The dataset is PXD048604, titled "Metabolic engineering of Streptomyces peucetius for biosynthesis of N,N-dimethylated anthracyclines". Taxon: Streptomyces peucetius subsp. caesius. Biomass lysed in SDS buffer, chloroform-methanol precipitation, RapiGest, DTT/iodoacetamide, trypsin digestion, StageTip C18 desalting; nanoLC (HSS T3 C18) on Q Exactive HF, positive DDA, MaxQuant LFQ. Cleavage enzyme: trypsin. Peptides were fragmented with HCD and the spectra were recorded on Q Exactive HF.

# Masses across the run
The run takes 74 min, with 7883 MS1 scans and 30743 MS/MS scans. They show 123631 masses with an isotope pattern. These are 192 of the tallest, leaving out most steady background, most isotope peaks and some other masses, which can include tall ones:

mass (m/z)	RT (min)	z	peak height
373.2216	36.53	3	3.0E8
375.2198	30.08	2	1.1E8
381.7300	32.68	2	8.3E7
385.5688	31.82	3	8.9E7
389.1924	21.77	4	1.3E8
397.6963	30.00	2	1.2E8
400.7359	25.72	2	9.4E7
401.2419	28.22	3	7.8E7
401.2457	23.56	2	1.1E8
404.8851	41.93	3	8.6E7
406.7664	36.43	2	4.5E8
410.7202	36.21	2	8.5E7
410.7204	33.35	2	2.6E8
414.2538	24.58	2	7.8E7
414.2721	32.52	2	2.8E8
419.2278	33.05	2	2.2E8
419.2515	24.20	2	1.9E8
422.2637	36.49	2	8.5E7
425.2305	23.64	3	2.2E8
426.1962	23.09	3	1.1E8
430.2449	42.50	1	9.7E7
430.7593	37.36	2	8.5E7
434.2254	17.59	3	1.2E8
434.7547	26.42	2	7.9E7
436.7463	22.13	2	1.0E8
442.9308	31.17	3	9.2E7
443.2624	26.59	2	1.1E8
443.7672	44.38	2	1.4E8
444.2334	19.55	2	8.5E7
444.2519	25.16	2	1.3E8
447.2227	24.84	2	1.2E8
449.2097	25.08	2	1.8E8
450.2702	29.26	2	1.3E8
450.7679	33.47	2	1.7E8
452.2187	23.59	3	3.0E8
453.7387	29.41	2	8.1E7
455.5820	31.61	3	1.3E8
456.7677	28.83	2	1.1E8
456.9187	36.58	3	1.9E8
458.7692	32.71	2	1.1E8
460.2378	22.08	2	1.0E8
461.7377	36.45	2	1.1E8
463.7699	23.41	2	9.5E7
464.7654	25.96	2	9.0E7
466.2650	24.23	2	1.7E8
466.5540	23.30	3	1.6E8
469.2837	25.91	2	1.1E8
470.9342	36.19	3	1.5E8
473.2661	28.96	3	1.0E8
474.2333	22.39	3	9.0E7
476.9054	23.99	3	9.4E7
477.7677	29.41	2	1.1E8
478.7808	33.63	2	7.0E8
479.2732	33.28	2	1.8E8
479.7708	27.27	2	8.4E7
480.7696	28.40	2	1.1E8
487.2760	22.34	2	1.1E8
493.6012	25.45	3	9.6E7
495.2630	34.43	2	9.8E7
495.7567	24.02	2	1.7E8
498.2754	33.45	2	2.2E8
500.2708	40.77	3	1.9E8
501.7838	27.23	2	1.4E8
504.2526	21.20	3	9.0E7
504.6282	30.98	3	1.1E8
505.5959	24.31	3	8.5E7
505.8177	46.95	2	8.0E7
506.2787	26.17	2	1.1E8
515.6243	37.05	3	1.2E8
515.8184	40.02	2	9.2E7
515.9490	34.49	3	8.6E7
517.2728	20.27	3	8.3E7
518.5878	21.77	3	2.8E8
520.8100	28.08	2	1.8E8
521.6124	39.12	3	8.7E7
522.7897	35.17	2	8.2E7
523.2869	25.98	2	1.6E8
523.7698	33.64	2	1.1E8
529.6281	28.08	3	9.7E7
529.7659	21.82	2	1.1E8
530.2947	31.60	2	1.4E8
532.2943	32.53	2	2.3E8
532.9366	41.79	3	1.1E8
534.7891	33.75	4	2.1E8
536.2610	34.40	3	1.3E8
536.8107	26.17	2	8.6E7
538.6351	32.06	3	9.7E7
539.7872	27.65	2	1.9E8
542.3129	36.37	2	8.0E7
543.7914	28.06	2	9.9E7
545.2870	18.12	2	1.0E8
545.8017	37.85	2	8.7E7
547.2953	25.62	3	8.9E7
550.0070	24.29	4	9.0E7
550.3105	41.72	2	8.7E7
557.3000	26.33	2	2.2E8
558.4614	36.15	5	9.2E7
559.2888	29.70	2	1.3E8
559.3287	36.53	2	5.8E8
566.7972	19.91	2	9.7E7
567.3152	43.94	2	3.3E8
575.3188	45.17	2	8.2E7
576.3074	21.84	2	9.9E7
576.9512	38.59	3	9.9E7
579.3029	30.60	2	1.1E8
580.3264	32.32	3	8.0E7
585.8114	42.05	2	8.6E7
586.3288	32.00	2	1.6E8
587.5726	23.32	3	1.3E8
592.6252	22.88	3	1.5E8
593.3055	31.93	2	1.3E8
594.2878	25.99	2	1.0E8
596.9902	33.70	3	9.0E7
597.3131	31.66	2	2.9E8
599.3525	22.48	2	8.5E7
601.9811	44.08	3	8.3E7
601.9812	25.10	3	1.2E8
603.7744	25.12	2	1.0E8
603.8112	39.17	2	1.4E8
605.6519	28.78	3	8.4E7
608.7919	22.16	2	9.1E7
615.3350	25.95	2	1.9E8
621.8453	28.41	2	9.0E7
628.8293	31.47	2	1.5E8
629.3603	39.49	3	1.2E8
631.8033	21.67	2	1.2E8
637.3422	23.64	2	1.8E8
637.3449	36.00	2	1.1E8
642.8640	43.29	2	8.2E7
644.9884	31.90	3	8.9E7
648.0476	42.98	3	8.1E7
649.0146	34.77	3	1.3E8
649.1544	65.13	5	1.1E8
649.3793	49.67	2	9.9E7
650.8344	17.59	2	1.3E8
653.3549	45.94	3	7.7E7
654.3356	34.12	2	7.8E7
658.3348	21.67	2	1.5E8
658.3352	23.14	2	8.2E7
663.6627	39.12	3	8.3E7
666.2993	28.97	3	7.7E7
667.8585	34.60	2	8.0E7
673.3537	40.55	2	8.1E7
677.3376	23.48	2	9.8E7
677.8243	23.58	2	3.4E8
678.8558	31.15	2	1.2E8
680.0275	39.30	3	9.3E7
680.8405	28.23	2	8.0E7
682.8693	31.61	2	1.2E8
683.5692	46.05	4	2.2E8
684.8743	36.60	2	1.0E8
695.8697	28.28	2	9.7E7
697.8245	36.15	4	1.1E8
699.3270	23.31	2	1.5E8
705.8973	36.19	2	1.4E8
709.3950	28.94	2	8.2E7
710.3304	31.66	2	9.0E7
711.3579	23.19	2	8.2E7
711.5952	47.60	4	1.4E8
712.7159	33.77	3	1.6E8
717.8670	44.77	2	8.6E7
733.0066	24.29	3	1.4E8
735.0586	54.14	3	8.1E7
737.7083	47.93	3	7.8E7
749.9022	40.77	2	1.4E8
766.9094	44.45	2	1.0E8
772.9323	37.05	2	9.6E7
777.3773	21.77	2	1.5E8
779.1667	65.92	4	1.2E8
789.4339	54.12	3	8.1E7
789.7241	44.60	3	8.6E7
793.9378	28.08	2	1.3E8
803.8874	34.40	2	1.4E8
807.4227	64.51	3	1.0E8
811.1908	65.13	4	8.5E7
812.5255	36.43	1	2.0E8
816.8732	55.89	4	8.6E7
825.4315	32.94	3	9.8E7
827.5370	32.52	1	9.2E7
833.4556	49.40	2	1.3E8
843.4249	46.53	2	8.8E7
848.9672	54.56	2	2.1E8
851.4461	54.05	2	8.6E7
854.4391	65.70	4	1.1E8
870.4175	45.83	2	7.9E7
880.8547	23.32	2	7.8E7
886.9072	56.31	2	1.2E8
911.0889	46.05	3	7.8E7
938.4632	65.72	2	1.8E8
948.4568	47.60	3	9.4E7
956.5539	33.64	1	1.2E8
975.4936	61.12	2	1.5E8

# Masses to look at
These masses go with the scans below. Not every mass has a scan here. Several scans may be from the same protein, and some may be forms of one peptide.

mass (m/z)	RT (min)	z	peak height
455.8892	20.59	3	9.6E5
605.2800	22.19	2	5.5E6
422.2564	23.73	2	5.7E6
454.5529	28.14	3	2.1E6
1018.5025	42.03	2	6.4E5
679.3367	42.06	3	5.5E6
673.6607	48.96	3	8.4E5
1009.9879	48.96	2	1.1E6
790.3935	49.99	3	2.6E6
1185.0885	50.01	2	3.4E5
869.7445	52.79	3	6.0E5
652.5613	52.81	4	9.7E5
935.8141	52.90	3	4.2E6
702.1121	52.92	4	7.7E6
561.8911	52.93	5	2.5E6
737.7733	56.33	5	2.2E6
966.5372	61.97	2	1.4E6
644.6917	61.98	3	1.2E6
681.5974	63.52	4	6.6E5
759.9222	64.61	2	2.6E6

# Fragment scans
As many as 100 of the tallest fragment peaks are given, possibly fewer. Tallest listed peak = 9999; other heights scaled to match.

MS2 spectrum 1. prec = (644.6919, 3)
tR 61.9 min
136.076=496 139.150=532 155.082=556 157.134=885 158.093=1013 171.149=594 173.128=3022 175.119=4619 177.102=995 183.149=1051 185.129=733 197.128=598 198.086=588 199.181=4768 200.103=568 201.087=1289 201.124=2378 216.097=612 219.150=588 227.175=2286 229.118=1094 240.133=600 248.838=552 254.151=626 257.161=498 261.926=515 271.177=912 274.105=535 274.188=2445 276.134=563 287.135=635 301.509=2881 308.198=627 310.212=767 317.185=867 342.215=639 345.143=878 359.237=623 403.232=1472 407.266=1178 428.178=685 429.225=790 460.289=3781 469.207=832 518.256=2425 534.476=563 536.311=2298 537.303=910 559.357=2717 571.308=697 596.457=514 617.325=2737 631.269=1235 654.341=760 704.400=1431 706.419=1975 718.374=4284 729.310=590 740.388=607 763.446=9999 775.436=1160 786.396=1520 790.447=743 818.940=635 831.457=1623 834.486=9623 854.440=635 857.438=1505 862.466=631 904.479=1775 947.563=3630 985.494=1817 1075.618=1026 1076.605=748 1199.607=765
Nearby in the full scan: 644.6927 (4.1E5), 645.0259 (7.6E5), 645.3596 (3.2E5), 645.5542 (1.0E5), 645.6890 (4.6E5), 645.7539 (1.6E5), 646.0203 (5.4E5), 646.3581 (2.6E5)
Assigned peaks: y1 +R = 175.119, y3 +AL = 359.237, y4 +T = 460.289, y5 +V = 559.357, y6 +F = 706.419, y7 +G = 763.446, y8 +A = 834.486, y9 +I = 947.563, y10 +Q = 1075.618, b2 +IL = 227.175, b6 = 571.308, b8 +TN = 786.396, b9 +A = 857.438, b10 +Q = 985.494, y1-NH3 = 158.093, y2-NH3 = 271.177, y3-NH3 = 342.215, b7-H2O = 654.341, a2 = 199.181, int(IA-CO) = 157.134, int(LS-CO) = 173.128, int(IA) = 185.129, int(TN-H2O) = 198.086, int(AQ) = 200.103, int(EA) = 201.087, int(LS) = 201.124, int(TN) = 216.097, int(SGE) = 274.105, int(AGF) = 276.134, int(ATN) = 287.135, int(SGEA) = 345.143
Rank 1: ILSGEATNAQIAGFVTALR, 99%

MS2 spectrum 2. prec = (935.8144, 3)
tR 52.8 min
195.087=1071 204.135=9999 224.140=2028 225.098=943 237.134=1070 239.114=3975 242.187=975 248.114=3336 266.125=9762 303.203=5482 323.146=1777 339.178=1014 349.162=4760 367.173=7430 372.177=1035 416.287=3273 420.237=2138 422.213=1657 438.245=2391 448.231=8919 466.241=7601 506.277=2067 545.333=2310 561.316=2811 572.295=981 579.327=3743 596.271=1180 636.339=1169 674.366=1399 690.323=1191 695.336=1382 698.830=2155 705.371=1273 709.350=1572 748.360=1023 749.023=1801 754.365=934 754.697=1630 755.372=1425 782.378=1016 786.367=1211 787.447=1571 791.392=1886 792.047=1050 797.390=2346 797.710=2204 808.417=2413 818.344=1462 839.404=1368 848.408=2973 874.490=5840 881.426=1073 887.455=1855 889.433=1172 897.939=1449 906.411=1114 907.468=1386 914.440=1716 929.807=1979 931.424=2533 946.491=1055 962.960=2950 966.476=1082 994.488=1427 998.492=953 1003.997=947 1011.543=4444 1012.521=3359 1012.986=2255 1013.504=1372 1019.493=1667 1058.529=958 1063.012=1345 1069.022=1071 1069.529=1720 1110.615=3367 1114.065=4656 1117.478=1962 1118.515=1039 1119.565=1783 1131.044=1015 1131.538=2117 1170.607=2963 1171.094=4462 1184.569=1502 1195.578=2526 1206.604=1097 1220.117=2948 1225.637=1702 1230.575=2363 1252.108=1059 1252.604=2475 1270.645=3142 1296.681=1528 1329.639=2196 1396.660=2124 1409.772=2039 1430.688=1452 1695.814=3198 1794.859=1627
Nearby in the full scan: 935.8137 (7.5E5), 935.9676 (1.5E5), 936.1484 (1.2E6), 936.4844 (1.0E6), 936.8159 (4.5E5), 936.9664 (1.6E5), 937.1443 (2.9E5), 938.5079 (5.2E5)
Assigned peaks: y2 +GK = 204.135, y3 +V = 303.203, y4 +L = 416.287, y5 +E = 545.333, y6 +E = 674.366, y7 +L = 787.447, y8 +S = 874.490, y9 +H = 1011.543, y9²⁺ = 506.277, y10 +V = 1110.615, y11 +D = 1225.637, y12 +A = 1296.681, y13 +L = 1409.772, y17²⁺ = 946.491, y18²⁺ +D = 1003.997, y20²⁺ +GY = 1114.065, y21²⁺ +I = 1170.607, y22²⁺ +V = 1220.117, y23²⁺ +T = 1270.645, b3 +AGH = 266.125, b4 +T = 367.173, b5 +V = 466.241, b6 +I = 579.327, b7 +G = 636.339, b9 +YD = 914.440, b11 +RN = 1184.569, b13 +PD = 1396.660, b13²⁺ = 698.830, b14²⁺ +L = 755.372, b16 +AD = 1695.814, b16²⁺ = 848.408, b17 +V = 1794.859, b17²⁺ = 897.939, b18²⁺ +H = 966.476, b21²⁺ +SLE = 1131.044, b22²⁺ +E = 1195.578, b23²⁺ +L = 1252.108, b3-H2O = 248.114, b4-H2O = 349.162, b5-H2O = 448.231, b6-H2O = 561.316, b13-NH3²⁺ = 690.323, b15-NH3²⁺ = 782.378, b16-H2O²⁺ = 839.404, b17-NH3²⁺ = 889.433, a4 = 339.178, a5 = 438.245, prec-H2O³⁺ = 929.807, int(GH) = 195.087, int(HS) = 225.098, int(VH) = 237.134, int(HT) = 239.114, int(LEE) = 372.177, b21²⁺+i = 1131.538, b23²⁺+i = 1252.604
Rank 1: AGHTVIGYDRNPDLADVHSLEELVGK, 99%

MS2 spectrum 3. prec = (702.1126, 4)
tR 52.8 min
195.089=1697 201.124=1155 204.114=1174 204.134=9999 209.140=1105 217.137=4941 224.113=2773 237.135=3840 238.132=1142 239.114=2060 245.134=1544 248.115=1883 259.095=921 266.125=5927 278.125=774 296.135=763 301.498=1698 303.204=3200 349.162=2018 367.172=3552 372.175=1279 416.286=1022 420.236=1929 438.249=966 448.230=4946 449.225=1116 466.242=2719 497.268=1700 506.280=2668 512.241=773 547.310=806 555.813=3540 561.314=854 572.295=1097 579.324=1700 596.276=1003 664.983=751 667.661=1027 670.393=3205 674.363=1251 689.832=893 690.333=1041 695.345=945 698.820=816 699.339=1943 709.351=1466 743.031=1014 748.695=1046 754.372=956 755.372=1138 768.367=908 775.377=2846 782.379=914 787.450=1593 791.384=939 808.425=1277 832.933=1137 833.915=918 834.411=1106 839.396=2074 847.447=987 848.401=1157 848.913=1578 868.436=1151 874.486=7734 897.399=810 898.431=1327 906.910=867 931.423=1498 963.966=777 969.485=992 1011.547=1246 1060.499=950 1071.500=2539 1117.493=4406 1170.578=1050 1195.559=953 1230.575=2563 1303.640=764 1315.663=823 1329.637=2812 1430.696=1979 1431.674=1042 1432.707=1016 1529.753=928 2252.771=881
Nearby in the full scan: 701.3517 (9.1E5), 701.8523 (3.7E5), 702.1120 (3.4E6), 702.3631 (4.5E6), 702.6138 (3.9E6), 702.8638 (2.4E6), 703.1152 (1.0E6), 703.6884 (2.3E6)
The same neutral mass as scan 2, at another charge and at about the same time. Shared peaks include that scan's y2, y3, y4, y6, y7, y8, y9 and y9²⁺.
Assigned peaks: y2 +GK = 204.134, y3 +V = 303.204, y4 +L = 416.286, y6 +EE = 674.363, y7 +L = 787.450, y8 +S = 874.486, y9 +H = 1011.547, y9²⁺ = 506.280, y10²⁺ +V = 555.813, y16²⁺ = 868.436, y20³⁺ = 743.031, y21²⁺ +I = 1170.578, y23³⁺ +TV = 847.447, b3 +AGH = 266.125, b4 +T = 367.172, b5 +V = 466.242, b6 +I = 579.324, b14²⁺ = 755.372, b16²⁺ +AD = 848.401, b21³⁺ = 754.372, b22²⁺ +E = 1195.559, y9-H2O²⁺ = 497.268, b3-H2O = 248.115, b4-H2O = 349.162, b5-H2O = 448.230, b6-H2O = 561.314, b13-H2O²⁺ = 689.832, b13-NH3²⁺ = 690.333, b15-NH3²⁺ = 782.379, b16-H2O²⁺ = 839.396, a3 = 238.132, a5 = 438.249, int(GH) = 195.089, int(TV) = 201.124, int(VH-CO) = 209.140, int(VH) = 237.135, int(HT) = 239.114, int(GHT-H2O) = 278.125, int(GHT) = 296.135, int(LEE) = 372.175
Rank 1: AGHTVIGYDRNPDLADVHSLEELVGK, 99%

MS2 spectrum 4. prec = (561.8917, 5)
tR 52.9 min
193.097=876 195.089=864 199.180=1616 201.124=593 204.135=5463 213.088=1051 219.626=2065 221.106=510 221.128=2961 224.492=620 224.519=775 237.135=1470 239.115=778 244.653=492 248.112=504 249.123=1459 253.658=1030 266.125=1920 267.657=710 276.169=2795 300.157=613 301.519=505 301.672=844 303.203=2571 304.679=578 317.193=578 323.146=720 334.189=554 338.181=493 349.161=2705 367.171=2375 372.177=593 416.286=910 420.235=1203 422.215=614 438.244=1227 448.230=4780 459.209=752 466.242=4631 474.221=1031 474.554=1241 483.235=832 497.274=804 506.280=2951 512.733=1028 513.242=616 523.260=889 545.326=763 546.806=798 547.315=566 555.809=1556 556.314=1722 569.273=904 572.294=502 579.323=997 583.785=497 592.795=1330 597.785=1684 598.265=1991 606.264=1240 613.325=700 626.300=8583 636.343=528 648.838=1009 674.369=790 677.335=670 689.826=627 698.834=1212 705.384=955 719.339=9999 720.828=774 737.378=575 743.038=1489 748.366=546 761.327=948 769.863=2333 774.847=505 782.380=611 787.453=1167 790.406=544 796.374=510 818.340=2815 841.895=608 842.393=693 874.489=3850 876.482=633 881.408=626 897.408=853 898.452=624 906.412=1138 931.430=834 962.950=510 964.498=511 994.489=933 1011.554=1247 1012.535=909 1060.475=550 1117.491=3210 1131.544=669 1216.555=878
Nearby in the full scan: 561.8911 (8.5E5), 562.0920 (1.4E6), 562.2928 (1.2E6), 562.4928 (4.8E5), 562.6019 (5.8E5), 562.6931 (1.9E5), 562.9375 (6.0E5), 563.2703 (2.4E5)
Same neutral mass as scan 2, at another charge and at about the same time. Recurring here: scan 2's y3, y4, y5, y6, y7, y8, y9 and y9²⁺.
Assigned peaks: y2 +GK = 204.135, y3 +V = 303.203, y4 +L = 416.286, y5 +E = 545.326, y6 +E = 674.369, y7 +L = 787.453, y8 +S = 874.489, y9 +H = 1011.554, y9²⁺ = 506.280, y10²⁺ +V = 555.809, y11²⁺ +D = 613.325, y12²⁺ +A = 648.838, y13²⁺ +L = 705.384, y20³⁺ = 743.038, b3 +AGH = 266.125, b4 +T = 367.171, b5 +V = 466.242, b6 +I = 579.323, b7 +G = 636.343, b11²⁺ = 592.795, b13²⁺ +PD = 698.834, y9-H2O²⁺ = 497.274, y10-H2O²⁺ = 546.806, b3-H2O = 248.112, b4-H2O = 349.161, b5-H2O = 448.230, b11-H2O²⁺ = 583.785, b13-H2O²⁺ = 689.826, b15-NH3²⁺ = 782.380, a5 = 438.244, int(DLA) = 300.157, int(HTV) = 338.181, int(LEE) = 372.177, int(SLEE) = 459.209, y10²⁺+i = 556.314
Rank 1: AGHTVIGYDRNPDLADVHSLEELVGK, 99%

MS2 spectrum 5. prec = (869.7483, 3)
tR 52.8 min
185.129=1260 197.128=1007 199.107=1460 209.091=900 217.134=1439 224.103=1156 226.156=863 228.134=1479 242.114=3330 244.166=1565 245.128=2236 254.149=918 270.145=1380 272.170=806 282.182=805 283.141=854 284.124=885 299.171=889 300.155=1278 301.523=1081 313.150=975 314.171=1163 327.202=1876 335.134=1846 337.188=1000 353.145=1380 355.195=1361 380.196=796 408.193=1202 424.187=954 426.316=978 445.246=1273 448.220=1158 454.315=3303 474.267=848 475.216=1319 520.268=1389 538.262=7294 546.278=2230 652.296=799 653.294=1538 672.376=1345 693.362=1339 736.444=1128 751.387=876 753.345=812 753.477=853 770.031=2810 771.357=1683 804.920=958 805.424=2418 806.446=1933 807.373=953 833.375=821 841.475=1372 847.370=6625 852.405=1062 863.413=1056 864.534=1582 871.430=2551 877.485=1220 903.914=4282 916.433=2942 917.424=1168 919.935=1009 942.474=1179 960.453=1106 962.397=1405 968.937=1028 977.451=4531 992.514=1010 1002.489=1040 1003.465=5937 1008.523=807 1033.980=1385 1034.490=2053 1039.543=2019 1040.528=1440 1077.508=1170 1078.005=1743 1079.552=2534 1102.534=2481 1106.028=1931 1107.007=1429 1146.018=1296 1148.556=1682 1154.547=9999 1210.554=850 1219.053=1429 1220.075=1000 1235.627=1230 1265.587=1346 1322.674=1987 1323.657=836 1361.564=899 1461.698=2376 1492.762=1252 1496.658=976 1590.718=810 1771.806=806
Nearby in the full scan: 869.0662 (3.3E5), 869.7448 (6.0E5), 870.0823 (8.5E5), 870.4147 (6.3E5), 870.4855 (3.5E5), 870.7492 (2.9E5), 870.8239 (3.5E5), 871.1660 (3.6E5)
Assigned peaks: y4 = 538.262, y5 +D = 653.294, y7 +GH = 847.370, y7²⁺ = 424.187, y8 +D = 962.397, y12 = 1361.564, y16²⁺ = 903.914, y17²⁺ +F = 977.451, y18²⁺ +L = 1033.980, y19²⁺ +S = 1077.508, y20²⁺ +G = 1106.028, y21²⁺ +P = 1154.547, y21³⁺ = 770.031, y22²⁺ +E = 1219.053, b3 +AVE = 300.155, y17-NH3²⁺ = 968.937, y21-NH3²⁺ = 1146.018, y22-NH3²⁺ = 1210.554, int(PGS-H2O) = 224.103, int(PGS) = 242.114, int(EPG) = 284.124, int(PGSL) = 355.195, y18²⁺+i = 1034.490, y19²⁺+i = 1078.005
Rank 1: AVEPGSLFAAFRGENVDGHDYAER, 99%

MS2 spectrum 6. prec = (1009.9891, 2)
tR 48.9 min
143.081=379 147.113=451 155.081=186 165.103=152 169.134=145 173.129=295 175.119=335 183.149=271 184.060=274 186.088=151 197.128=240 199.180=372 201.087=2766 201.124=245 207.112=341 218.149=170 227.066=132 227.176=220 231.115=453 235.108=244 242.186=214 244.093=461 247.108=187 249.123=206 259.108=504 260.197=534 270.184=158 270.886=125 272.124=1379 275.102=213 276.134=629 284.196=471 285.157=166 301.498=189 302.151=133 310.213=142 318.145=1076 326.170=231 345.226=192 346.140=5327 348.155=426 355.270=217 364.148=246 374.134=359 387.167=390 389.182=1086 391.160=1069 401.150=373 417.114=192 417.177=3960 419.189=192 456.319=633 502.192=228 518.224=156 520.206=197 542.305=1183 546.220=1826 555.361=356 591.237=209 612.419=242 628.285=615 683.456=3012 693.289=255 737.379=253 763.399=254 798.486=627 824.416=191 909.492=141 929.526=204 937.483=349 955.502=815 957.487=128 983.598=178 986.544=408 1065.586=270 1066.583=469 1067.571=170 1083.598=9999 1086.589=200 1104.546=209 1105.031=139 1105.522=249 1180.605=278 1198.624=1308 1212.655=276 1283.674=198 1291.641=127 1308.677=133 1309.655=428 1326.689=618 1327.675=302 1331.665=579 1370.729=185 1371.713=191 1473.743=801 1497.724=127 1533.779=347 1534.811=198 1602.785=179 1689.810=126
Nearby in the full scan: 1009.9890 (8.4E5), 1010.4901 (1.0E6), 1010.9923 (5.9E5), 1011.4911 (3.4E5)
Assigned peaks: y1 +K = 147.113, y2 +L = 260.197, y4 +PV = 456.319, y5 +R = 612.419, y6 +A = 683.456, y7 +D = 798.486, y8 +M = 929.526, y9 +G = 986.544, y10 +P = 1083.598, y10²⁺ = 542.305, y11 +D = 1198.624, y12 +Q = 1326.689, y13 +F = 1473.743, y13²⁺ = 737.379, y14 +E = 1602.785, b2 +[Gln->pyro-Glu]-QY = 275.102, b3 +A = 346.140, b4 +A = 417.177, b5 +E = 546.220, b6 +F = 693.289, y2-H2O = 242.186, y10-H2O = 1065.586, y10-NH3 = 1066.583, y11-H2O = 1180.605, y12-H2O = 1308.677, y12-NH3 = 1309.655, a2 = 247.108, a3 = 318.145, a4 = 389.182, a5 = 518.224, int(AA) = 143.081, int(PG) = 155.081, int(PV-CO) = 169.134, int(PV) = 197.128, int(AE) = 201.087, int(YA-CO) = 207.112, int(YA) = 235.108, int(QD) = 244.093, int(AAE) = 272.124, int(FQ) = 276.134, int(PVL) = 310.213, int(AEF) = 348.155, int(FQD) = 391.160, int(DPGM) = 401.150, int(EFQD) = 520.206, int(PGMDAR) = 628.285
Rank 1: [Gln->pyro-Glu]-QYAAEFQDPGMDARPVLK, 99%

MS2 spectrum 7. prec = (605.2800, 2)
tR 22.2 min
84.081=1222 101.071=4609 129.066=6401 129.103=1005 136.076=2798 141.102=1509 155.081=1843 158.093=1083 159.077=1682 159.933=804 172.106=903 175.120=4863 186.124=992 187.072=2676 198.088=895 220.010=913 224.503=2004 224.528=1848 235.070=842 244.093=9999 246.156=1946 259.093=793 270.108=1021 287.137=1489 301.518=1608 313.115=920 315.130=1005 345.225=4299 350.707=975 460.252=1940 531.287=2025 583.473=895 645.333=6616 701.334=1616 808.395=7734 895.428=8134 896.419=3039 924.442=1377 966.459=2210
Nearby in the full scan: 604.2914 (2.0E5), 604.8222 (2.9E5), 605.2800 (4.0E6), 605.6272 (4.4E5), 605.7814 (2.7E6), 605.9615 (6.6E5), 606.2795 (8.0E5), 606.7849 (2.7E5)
Assigned peaks: y1 +R = 175.120, y2 +A = 246.156, y3 +V = 345.225, y4 +D = 460.252, y5 +A = 531.287, y6 +N = 645.333, y7 +Y = 808.395, y8 +S = 895.428, y9 +A = 966.459, b2 +GA = 129.066, b3 +D = 244.093, b4 +A = 315.130, y1-NH3 = 158.093, a2 = 101.071, a4 = 287.137, int(AS) = 159.077, int(AD) = 187.072, imm(Y) = 136.076
Rank 1: GADASYNADVAR, 99%

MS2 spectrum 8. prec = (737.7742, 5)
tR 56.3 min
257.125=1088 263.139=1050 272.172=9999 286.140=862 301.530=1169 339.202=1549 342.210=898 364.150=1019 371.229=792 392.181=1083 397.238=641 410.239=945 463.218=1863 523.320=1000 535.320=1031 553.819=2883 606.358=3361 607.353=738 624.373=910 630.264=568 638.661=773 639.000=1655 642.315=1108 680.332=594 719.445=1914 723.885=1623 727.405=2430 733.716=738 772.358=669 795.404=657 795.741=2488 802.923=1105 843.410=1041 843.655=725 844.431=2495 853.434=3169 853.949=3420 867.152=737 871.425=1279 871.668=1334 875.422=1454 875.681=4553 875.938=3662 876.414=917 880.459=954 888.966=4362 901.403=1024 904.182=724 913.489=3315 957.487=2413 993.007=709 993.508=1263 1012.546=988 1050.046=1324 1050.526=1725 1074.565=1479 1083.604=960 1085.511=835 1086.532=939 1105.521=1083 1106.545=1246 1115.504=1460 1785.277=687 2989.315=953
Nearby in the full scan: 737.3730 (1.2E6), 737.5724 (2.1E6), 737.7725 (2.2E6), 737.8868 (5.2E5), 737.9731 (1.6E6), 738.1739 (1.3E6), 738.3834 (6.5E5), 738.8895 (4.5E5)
Assigned peaks: y6²⁺ = 397.238, y9²⁺ +LAE = 553.819, y13²⁺ = 723.885, y15²⁺ +GT = 802.923, y16²⁺ +T = 853.434, y17²⁺ +A = 888.966, y18²⁺ +H = 957.487, y18³⁺ = 638.661, y19²⁺ +A = 993.007, y20²⁺ +N = 1050.046, y22³⁺ +WV = 795.404, b11 = 1085.511, y16-H2O²⁺ = 844.431, y17-NH3²⁺ = 880.459, b17-H2O²⁺ = 876.414, int(IDG) = 286.140, y18³⁺+i = 639.000, y22³⁺+i = 795.741, y19²⁺+i = 993.508
Rank 1: ALEAGRIDGSDVDWVNAHATGTPAGDLAEFTTLRR with an M+2 precursor, 85%

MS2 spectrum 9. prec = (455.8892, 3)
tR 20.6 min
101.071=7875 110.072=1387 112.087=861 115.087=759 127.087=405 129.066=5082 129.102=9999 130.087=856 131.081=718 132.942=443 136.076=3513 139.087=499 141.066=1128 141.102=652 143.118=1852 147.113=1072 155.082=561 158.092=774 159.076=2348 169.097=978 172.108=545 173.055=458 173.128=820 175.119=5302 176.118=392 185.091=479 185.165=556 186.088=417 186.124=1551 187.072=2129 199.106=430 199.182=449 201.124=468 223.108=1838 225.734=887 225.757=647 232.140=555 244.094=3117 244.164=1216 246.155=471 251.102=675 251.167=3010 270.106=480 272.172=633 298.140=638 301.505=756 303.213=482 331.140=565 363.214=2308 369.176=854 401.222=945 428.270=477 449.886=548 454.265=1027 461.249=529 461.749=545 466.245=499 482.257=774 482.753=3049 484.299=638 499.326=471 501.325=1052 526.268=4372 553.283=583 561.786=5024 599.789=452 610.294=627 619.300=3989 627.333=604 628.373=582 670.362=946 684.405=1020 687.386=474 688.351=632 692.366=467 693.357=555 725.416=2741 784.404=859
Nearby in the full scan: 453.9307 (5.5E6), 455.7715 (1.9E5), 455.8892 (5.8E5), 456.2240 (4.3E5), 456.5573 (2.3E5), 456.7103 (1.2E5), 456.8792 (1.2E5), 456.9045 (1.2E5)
Against scan 7, this peptide measures about 156.10 Da heavier. The peaks in common include scan 7's b2, b3 and y1. Shifted by that mass: scan 7's y3 to 501.325 (y4 here), y5 to 687.386 (y6 here).
Assigned peaks: y1 +R = 175.119, y4 +VAR = 501.325, y4²⁺ = 251.167, y6 +AD = 687.386, y7²⁺ +N = 401.222, y8²⁺ +Y = 482.753, y9²⁺ +S = 526.268, y10²⁺ +A = 561.786, y11²⁺ +D = 619.300, b2 +GA = 129.066, b3 +D = 244.094, y1-NH3 = 158.092, y4-NH3 = 484.299, y6-NH3 = 670.362, y7-NH3 = 784.404, y11-H2O²⁺ = 610.294, a2 = 101.071, prec-H2O³⁺ = 449.886, int(AS-CO) = 131.081, int(AS-H2O) = 141.066, int(AS) = 159.076, int(NA) = 186.088, int(AD) = 187.072, int(SY-CO) = 223.108, int(SY) = 251.102, imm(R-NH3) = 112.087, imm(Y) = 136.076
Rank 1: GADASYNADVARR, 99%

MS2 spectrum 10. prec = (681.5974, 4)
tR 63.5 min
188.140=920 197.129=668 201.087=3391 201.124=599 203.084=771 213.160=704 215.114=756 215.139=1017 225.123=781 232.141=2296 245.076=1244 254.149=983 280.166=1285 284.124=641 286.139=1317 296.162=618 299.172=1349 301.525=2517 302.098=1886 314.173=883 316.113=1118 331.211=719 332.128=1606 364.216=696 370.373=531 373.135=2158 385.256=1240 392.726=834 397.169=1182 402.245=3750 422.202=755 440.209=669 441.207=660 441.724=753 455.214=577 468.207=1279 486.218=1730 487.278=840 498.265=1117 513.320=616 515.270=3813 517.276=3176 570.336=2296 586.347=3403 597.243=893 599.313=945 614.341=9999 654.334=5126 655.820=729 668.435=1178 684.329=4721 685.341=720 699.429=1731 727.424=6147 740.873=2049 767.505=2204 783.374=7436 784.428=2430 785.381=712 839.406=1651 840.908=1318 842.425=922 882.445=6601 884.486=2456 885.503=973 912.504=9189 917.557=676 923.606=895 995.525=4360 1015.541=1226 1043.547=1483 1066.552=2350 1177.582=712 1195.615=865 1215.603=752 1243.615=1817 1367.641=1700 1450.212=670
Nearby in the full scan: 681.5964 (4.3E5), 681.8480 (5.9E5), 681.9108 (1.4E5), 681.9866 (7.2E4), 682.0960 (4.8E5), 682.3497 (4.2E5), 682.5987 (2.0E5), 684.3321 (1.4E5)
Assigned peaks: y2 +GR = 232.141, y3 +V = 331.211, y4 +A = 402.245, y5 +D = 517.276, y6 +H = 654.334, y7 +E = 783.374, y8 +V = 882.445, y8²⁺ = 441.724, y9 +L = 995.525, y9²⁺ = 498.265, y10 +A = 1066.552, y11 +E = 1195.615, y12²⁺ +D = 655.820, y13 +G = 1367.641, y13²⁺ = 684.329, y14²⁺ +L = 740.873, y16²⁺ +AE = 840.908, b4 = 515.270, b5 +V = 614.341, b6 +L = 727.424, b6²⁺ = 364.216, b7²⁺ +G = 392.726, b8 +Q = 912.504, b9 +M = 1043.547, b11 +AE = 1243.615, y2-NH3 = 215.114, y11-H2O = 1177.582, a4 = 487.278, a5 = 586.347, a6 = 699.429, int(AE) = 201.087, int(MA) = 203.084, int(VL) = 213.160, int(DE) = 245.076, int(LGD) = 286.139, int(AEL-H2O) = 296.162, int(LGQ) = 299.172, int(GDE) = 302.098, int(AEL) = 314.173, int(DEA) = 316.113, int(MAE) = 332.128, int(GDEA) = 373.135
Rank 1: RTWAVLGQMAELGDEALVEHDAVGR, 99%

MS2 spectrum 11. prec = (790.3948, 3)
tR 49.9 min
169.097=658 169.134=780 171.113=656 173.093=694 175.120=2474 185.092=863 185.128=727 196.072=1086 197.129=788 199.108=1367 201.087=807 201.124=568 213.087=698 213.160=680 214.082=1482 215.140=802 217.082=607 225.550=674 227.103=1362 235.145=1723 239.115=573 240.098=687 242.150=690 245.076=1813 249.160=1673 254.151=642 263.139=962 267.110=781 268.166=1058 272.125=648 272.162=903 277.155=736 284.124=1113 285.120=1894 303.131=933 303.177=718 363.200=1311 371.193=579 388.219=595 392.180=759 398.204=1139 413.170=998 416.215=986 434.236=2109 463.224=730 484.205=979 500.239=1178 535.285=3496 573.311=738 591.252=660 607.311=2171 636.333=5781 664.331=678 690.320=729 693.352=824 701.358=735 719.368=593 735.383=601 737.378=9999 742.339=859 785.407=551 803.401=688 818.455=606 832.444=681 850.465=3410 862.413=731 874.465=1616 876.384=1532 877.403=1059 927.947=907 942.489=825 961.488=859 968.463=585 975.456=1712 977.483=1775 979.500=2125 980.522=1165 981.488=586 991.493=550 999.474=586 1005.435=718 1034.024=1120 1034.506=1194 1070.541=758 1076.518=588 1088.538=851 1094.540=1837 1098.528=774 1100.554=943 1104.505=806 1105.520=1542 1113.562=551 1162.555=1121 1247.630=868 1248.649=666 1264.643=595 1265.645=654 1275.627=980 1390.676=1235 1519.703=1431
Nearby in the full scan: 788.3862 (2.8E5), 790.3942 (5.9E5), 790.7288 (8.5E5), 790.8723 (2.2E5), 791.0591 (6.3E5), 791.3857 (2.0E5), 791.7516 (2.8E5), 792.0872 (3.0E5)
Assigned peaks: y1 +R = 175.120, y3 +TS = 363.200, y4 +A = 434.236, y5 +T = 535.285, y6 +T = 636.333, y7 +T = 737.378, y8 +L = 850.465, y9 +E = 979.500, y10 +D = 1094.540, y12 +GL = 1264.643, y17²⁺ = 927.947, y18²⁺ +V = 977.483, y19²⁺ +L = 1034.024, b4 = 303.131, b5 +L = 416.215, b8 +VFR = 818.455, b11 +GDD = 1105.520, b12 +G = 1162.555, b13 +L = 1275.627, b14 +D = 1390.676, b15 +E = 1519.703, b19²⁺ = 968.463, y7-H2O = 719.368, y9-H2O = 961.488, y10-H2O = 1076.518, b3-H2O = 214.082, b4-H2O = 285.120, b5-H2O = 398.204, a5 = 388.219, int(GL) = 171.113, int(TA) = 173.093, int(AL) = 185.128, int(LT-H2O) = 197.129, int(LV) = 213.160, int(LT) = 215.140, int(DE-CO) = 217.082, int(DE) = 245.076, int(SAL-H2O) = 254.151, int(SAL) = 272.162, y12+i = 1265.645
Rank 1: GSSALVFRGDDGLDELTTTATSR, 99%

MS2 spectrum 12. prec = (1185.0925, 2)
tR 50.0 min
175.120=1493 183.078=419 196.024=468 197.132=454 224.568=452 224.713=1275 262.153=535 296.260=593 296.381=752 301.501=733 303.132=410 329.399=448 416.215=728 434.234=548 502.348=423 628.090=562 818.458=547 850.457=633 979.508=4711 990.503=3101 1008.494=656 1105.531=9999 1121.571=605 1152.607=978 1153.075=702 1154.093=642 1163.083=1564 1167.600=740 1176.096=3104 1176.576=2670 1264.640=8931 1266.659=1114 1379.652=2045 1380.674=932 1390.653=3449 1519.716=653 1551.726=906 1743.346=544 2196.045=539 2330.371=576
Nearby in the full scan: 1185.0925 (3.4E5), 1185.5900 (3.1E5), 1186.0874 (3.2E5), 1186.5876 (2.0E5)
The same neutral mass as scan 11, in a different charge state and at about the same time. Recurring here: that scan's b11, b14, b15, y1, y4, y8, y9 and y12.
Assigned peaks: y1 +R = 175.120, y2 +S = 262.153, y4 +AT = 434.234, y8 = 850.457, y9 +E = 979.508, y12 +GLD = 1264.640, y13 +D = 1379.652, y15 +GD = 1551.726, b4 = 303.132, b5 +L = 416.215, b8 +VFR = 818.458, b10 +GD = 990.503, b11 +D = 1105.531, b14 +GLD = 1390.653, b15 +E = 1519.716, prec-H2O²⁺ = 1176.096, prec-NH3²⁺ = 1176.576
Rank 1: GSSALVFRGDDGLDELTTTATSR, 90%

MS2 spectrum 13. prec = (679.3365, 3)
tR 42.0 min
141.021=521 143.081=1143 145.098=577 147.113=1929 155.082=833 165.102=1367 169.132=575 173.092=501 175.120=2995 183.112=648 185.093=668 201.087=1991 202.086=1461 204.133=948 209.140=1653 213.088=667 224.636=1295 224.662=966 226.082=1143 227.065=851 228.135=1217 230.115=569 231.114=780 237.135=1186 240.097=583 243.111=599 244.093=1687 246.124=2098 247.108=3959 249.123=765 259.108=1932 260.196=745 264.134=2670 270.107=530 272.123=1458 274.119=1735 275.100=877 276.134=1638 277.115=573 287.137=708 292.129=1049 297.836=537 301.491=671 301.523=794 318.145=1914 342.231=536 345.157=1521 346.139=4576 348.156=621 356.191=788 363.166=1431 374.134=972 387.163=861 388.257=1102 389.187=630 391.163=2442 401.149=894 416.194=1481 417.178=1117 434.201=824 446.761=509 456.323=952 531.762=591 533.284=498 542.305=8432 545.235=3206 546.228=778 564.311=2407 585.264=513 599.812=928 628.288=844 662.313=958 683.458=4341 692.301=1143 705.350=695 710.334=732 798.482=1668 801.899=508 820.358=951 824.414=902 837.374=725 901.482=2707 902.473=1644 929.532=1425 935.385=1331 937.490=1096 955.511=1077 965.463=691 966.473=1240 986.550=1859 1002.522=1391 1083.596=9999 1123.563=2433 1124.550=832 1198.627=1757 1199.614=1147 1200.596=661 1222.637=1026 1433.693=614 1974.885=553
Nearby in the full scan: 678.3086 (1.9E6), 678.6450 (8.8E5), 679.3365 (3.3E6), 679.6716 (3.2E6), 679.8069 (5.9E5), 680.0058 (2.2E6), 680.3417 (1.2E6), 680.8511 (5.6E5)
Compared with scan 6, this peptide measures about 17.02 Da heavier. The peaks in common include scan 6's y4, y6, y7, y8, y9, y10, y10²⁺ and y11. Shifted by that mass: that scan's b2 to 292.129, b3 to 363.166, b4 to 434.201.
Assigned peaks: y1 +K = 147.113, y2 +L = 260.196, y4 +PV = 456.323, y6 +AR = 683.458, y6²⁺ = 342.231, y7 +D = 798.482, y8 +M = 929.532, y9 +G = 986.550, y10 +P = 1083.596, y10²⁺ = 542.305, y11 +D = 1198.627, y11²⁺ = 599.812, y14²⁺ +EFQ = 801.899, b2 +QY = 292.129, b3 +A = 363.166, b4 +A = 434.201, b2-H2O = 274.119, b2-NH3 = 275.100, b3-H2O = 345.157, b3-NH3 = 346.139, b4-H2O = 416.194, b4-NH3 = 417.178, b5-H2O = 545.235, b5-NH3 = 546.228, b6-H2O = 692.301, b7-H2O = 820.358, b8-H2O = 935.385, a2 = 264.134, int(AA) = 143.081, int(PG) = 155.082, int(AE-CO) = 173.092, int(DP-CO) = 185.093, int(AE) = 201.087, int(DP) = 213.088, int(QD) = 244.093, int(DPG) = 270.107, int(AAE) = 272.123, int(FQ) = 276.134, int(AEF) = 348.156, int(FQD) = 391.163, int(DPGM) = 401.149, int(PGMDAR) = 628.288
Rank 1: QYAAEFQDPGMDARPVLK, 99%
Likely co-fragmented peptide: LNQTPEWTALGK/2 at m/z 679.36, with y2 = 204.133, b2 = 228.135, b3 = 356.191, y4 = 388.257, y8 = 901.482, y9 = 1002.522

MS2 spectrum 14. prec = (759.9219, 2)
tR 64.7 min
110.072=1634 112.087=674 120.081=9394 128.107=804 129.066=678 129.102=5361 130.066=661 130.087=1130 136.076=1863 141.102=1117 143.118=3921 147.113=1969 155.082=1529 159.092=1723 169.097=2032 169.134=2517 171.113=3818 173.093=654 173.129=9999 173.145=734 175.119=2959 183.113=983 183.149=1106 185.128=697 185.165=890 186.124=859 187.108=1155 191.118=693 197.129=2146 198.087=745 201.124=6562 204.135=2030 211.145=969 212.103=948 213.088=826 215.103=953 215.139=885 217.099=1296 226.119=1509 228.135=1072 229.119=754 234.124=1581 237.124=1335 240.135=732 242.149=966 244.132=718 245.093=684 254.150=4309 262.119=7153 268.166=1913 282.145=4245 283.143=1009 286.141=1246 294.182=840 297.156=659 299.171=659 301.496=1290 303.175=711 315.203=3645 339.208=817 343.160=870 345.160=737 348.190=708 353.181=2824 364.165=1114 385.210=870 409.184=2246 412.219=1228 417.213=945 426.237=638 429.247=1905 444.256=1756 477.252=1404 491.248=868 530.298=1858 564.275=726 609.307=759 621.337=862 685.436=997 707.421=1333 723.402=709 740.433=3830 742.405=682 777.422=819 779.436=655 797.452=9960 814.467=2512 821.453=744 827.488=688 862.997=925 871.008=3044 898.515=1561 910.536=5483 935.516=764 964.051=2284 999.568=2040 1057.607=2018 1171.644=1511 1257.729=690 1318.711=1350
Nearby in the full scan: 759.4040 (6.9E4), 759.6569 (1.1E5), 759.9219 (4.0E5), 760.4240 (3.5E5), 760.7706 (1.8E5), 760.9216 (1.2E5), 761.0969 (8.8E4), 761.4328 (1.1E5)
Assigned peaks: y1 +K = 147.113, y3 +PA = 315.203, y4 +N = 429.247, y5 +T = 530.298, y7 +PL = 740.433, y8 +G = 797.452, y9 +L = 910.536, y10 +F = 1057.607, y11 +N = 1171.644, y12 +F = 1318.711, b2 +TV = 201.124, b3 +F = 348.190, b5 +NF = 609.307, y1-H2O = 129.102, y1-NH3 = 130.087, y4-NH3 = 412.219, y7-NH3 = 723.402, y8-H2O = 779.436, b2-H2O = 183.113, a2 = 173.129, int(LGP) = 268.166, int(PLTN) = 426.237, imm(F) = 120.081
Rank 1: TVFNFLGPLTNPAK, 99%

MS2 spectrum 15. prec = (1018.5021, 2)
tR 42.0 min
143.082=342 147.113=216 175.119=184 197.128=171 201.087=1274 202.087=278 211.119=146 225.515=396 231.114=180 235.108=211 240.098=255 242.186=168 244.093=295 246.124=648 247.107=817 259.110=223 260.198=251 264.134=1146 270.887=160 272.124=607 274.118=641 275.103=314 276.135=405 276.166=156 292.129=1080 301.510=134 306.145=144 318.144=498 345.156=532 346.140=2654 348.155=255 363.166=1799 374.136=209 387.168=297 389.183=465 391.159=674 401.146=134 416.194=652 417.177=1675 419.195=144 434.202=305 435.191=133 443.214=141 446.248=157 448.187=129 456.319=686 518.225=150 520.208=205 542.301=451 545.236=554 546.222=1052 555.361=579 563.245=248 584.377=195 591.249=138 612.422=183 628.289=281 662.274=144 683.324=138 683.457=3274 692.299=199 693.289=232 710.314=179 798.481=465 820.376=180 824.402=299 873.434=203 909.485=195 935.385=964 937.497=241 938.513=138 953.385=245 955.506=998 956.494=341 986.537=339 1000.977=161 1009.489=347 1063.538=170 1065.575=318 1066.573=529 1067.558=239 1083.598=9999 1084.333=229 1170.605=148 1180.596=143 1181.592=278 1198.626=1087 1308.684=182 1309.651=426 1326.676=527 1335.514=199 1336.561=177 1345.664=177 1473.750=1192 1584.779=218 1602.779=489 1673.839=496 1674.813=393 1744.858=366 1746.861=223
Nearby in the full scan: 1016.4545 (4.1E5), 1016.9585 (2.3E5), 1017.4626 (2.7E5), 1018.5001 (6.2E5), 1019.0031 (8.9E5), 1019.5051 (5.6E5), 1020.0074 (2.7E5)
The same neutral mass as scan 13, in a different charge state and at about the same time. The peaks in common include scan 13's y2, y4, y6, y7, y9, y10, y10²⁺ and y11.
Assigned peaks: y1 +K = 147.113, y2 +L = 260.198, y4 +PV = 456.319, y5 +R = 612.422, y6 +A = 683.457, y7 +D = 798.481, y9 +GM = 986.537, y10 +P = 1083.598, y10²⁺ = 542.301, y11 +D = 1198.626, y12 +Q = 1326.676, y13 +F = 1473.750, y14 +E = 1602.779, y15 +A = 1673.839, y16 +A = 1744.858, b2 +QY = 292.129, b3 +A = 363.166, b4 +A = 434.202, b5 +E = 563.245, b6 +F = 710.314, b8 +QD = 953.385, y2-H2O = 242.186, y10-H2O = 1065.575, y10-NH3 = 1066.573, y11-H2O = 1180.596, y11-NH3 = 1181.592, y12-H2O = 1308.684, y12-NH3 = 1309.651, y14-H2O = 1584.779, b2-H2O = 274.118, b2-NH3 = 275.103, b3-H2O = 345.156, b3-NH3 = 346.140, b4-H2O = 416.194, b4-NH3 = 417.177, b5-H2O = 545.236, b5-NH3 = 546.222, b6-H2O = 692.299, b6-NH3 = 693.289, b8-H2O = 935.385, b12-H2O = 1335.514, a2 = 264.134, prec-H2O²⁺ = 1009.489, int(AA) = 143.082, int(PV) = 197.128, int(AE) = 201.087, int(YA) = 235.108, int(QD) = 244.093, int(AAE) = 272.124, int(FQ) = 276.135, int(YAA) = 306.145, int(AEF) = 348.155, int(FQD) = 391.159, int(DPGM) = 401.146, int(AAEF) = 419.195, int(PGMDAR) = 628.289
Rank 1: QYAAEFQDPGMDARPVLK, 99%

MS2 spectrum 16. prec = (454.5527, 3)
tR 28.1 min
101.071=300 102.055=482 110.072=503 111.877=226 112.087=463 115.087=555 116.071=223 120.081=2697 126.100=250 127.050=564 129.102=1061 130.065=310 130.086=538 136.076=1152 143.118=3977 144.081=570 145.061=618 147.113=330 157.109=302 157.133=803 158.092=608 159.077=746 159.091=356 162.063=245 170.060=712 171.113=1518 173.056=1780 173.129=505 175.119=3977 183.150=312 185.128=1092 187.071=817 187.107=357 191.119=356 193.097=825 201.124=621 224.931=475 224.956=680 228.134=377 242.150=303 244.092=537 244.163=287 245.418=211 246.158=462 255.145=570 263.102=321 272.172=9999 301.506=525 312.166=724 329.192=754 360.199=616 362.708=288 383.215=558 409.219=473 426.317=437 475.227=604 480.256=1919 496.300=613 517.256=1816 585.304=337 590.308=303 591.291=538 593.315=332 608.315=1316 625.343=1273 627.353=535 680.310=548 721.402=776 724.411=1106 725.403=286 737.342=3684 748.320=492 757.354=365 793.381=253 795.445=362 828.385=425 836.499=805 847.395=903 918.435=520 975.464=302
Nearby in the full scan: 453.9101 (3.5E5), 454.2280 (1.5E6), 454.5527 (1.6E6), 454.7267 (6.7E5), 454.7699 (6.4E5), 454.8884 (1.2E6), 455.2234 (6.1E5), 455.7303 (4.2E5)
Assigned peaks: y1 +R = 175.119, y2 +P = 272.172, b2 +DG = 173.056, b3 +A = 244.092, b7 = 757.354, b8 +A = 828.385, b9 +F = 975.464, y1-H2O = 157.109, y1-NH3 = 158.092, y2-NH3 = 255.145, a2 = 145.061, imm(E) = 102.055, imm(R-NH3) = 112.087, imm(F) = 120.081
Rank 1: DGAVREEAFDPR, 70%
Likely co-fragmented peptide: AVGYGMPGR/2 at m/z 454.23, with b2 = 171.113, b3 = 228.134, y3 = 329.192, y5 = 517.256, y7 = 737.342

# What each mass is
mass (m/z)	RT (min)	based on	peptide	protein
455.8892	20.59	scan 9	GADASYNADVARR	trpD
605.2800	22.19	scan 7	GADASYNADVAR	trpD
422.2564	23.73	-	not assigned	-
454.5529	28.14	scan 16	DGAVREEAFDPR (uncertain)	trpD, if the peptide is right
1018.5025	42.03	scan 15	QYAAEFQDPGMDARPVLK	-
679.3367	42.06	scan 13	QYAAEFQDPGMDARPVLK	-
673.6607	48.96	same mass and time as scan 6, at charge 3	[Gln->pyro-Glu]-QYAAEFQDPGMDARPVLK	-
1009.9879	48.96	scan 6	[Gln->pyro-Glu]-QYAAEFQDPGMDARPVLK	-
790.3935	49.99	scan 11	GSSALVFRGDDGLDELTTTATSR	trpD
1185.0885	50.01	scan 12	GSSALVFRGDDGLDELTTTATSR	trpD
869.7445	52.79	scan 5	AVEPGSLFAAFRGENVDGHDYAER	murF
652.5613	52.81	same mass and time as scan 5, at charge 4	AVEPGSLFAAFRGENVDGHDYAER	murF
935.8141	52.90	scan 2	AGHTVIGYDRNPDLADVHSLEELVGK	-
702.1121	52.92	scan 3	AGHTVIGYDRNPDLADVHSLEELVGK	-
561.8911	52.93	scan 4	AGHTVIGYDRNPDLADVHSLEELVGK	-
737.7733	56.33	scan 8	ALEAGRIDGSDVDWVNAHATGTPAGDLAEFTTLRR with an M+2 precursor	-
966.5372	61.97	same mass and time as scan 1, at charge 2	ILSGEATNAQIAGFVTALR	trpD
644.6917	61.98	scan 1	ILSGEATNAQIAGFVTALR	trpD
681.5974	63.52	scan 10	RTWAVLGQMAELGDEALVEHDAVGR	murF
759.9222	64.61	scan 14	TVFNFLGPLTNPAK	trpD

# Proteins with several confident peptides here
- Scans 1, 7, 9, 11, 12 and 14: 5 peptides of Anthranilate phosphoribosyltransferase (trpD, A0ABY6I760). These scans cover residues 42-60, 187-200, 225-247 and 278-290 of its 354 residues. Scan 16 may belong here too.
- Scans 5 and 10: 2 peptides of UDP-N-acetylmuramoyl-tripeptide--D-alanyl-D-alanine ligase (murF, A0ABY6I6N1). These scans cover residues 37-60 and 362-386 of its 472 residues.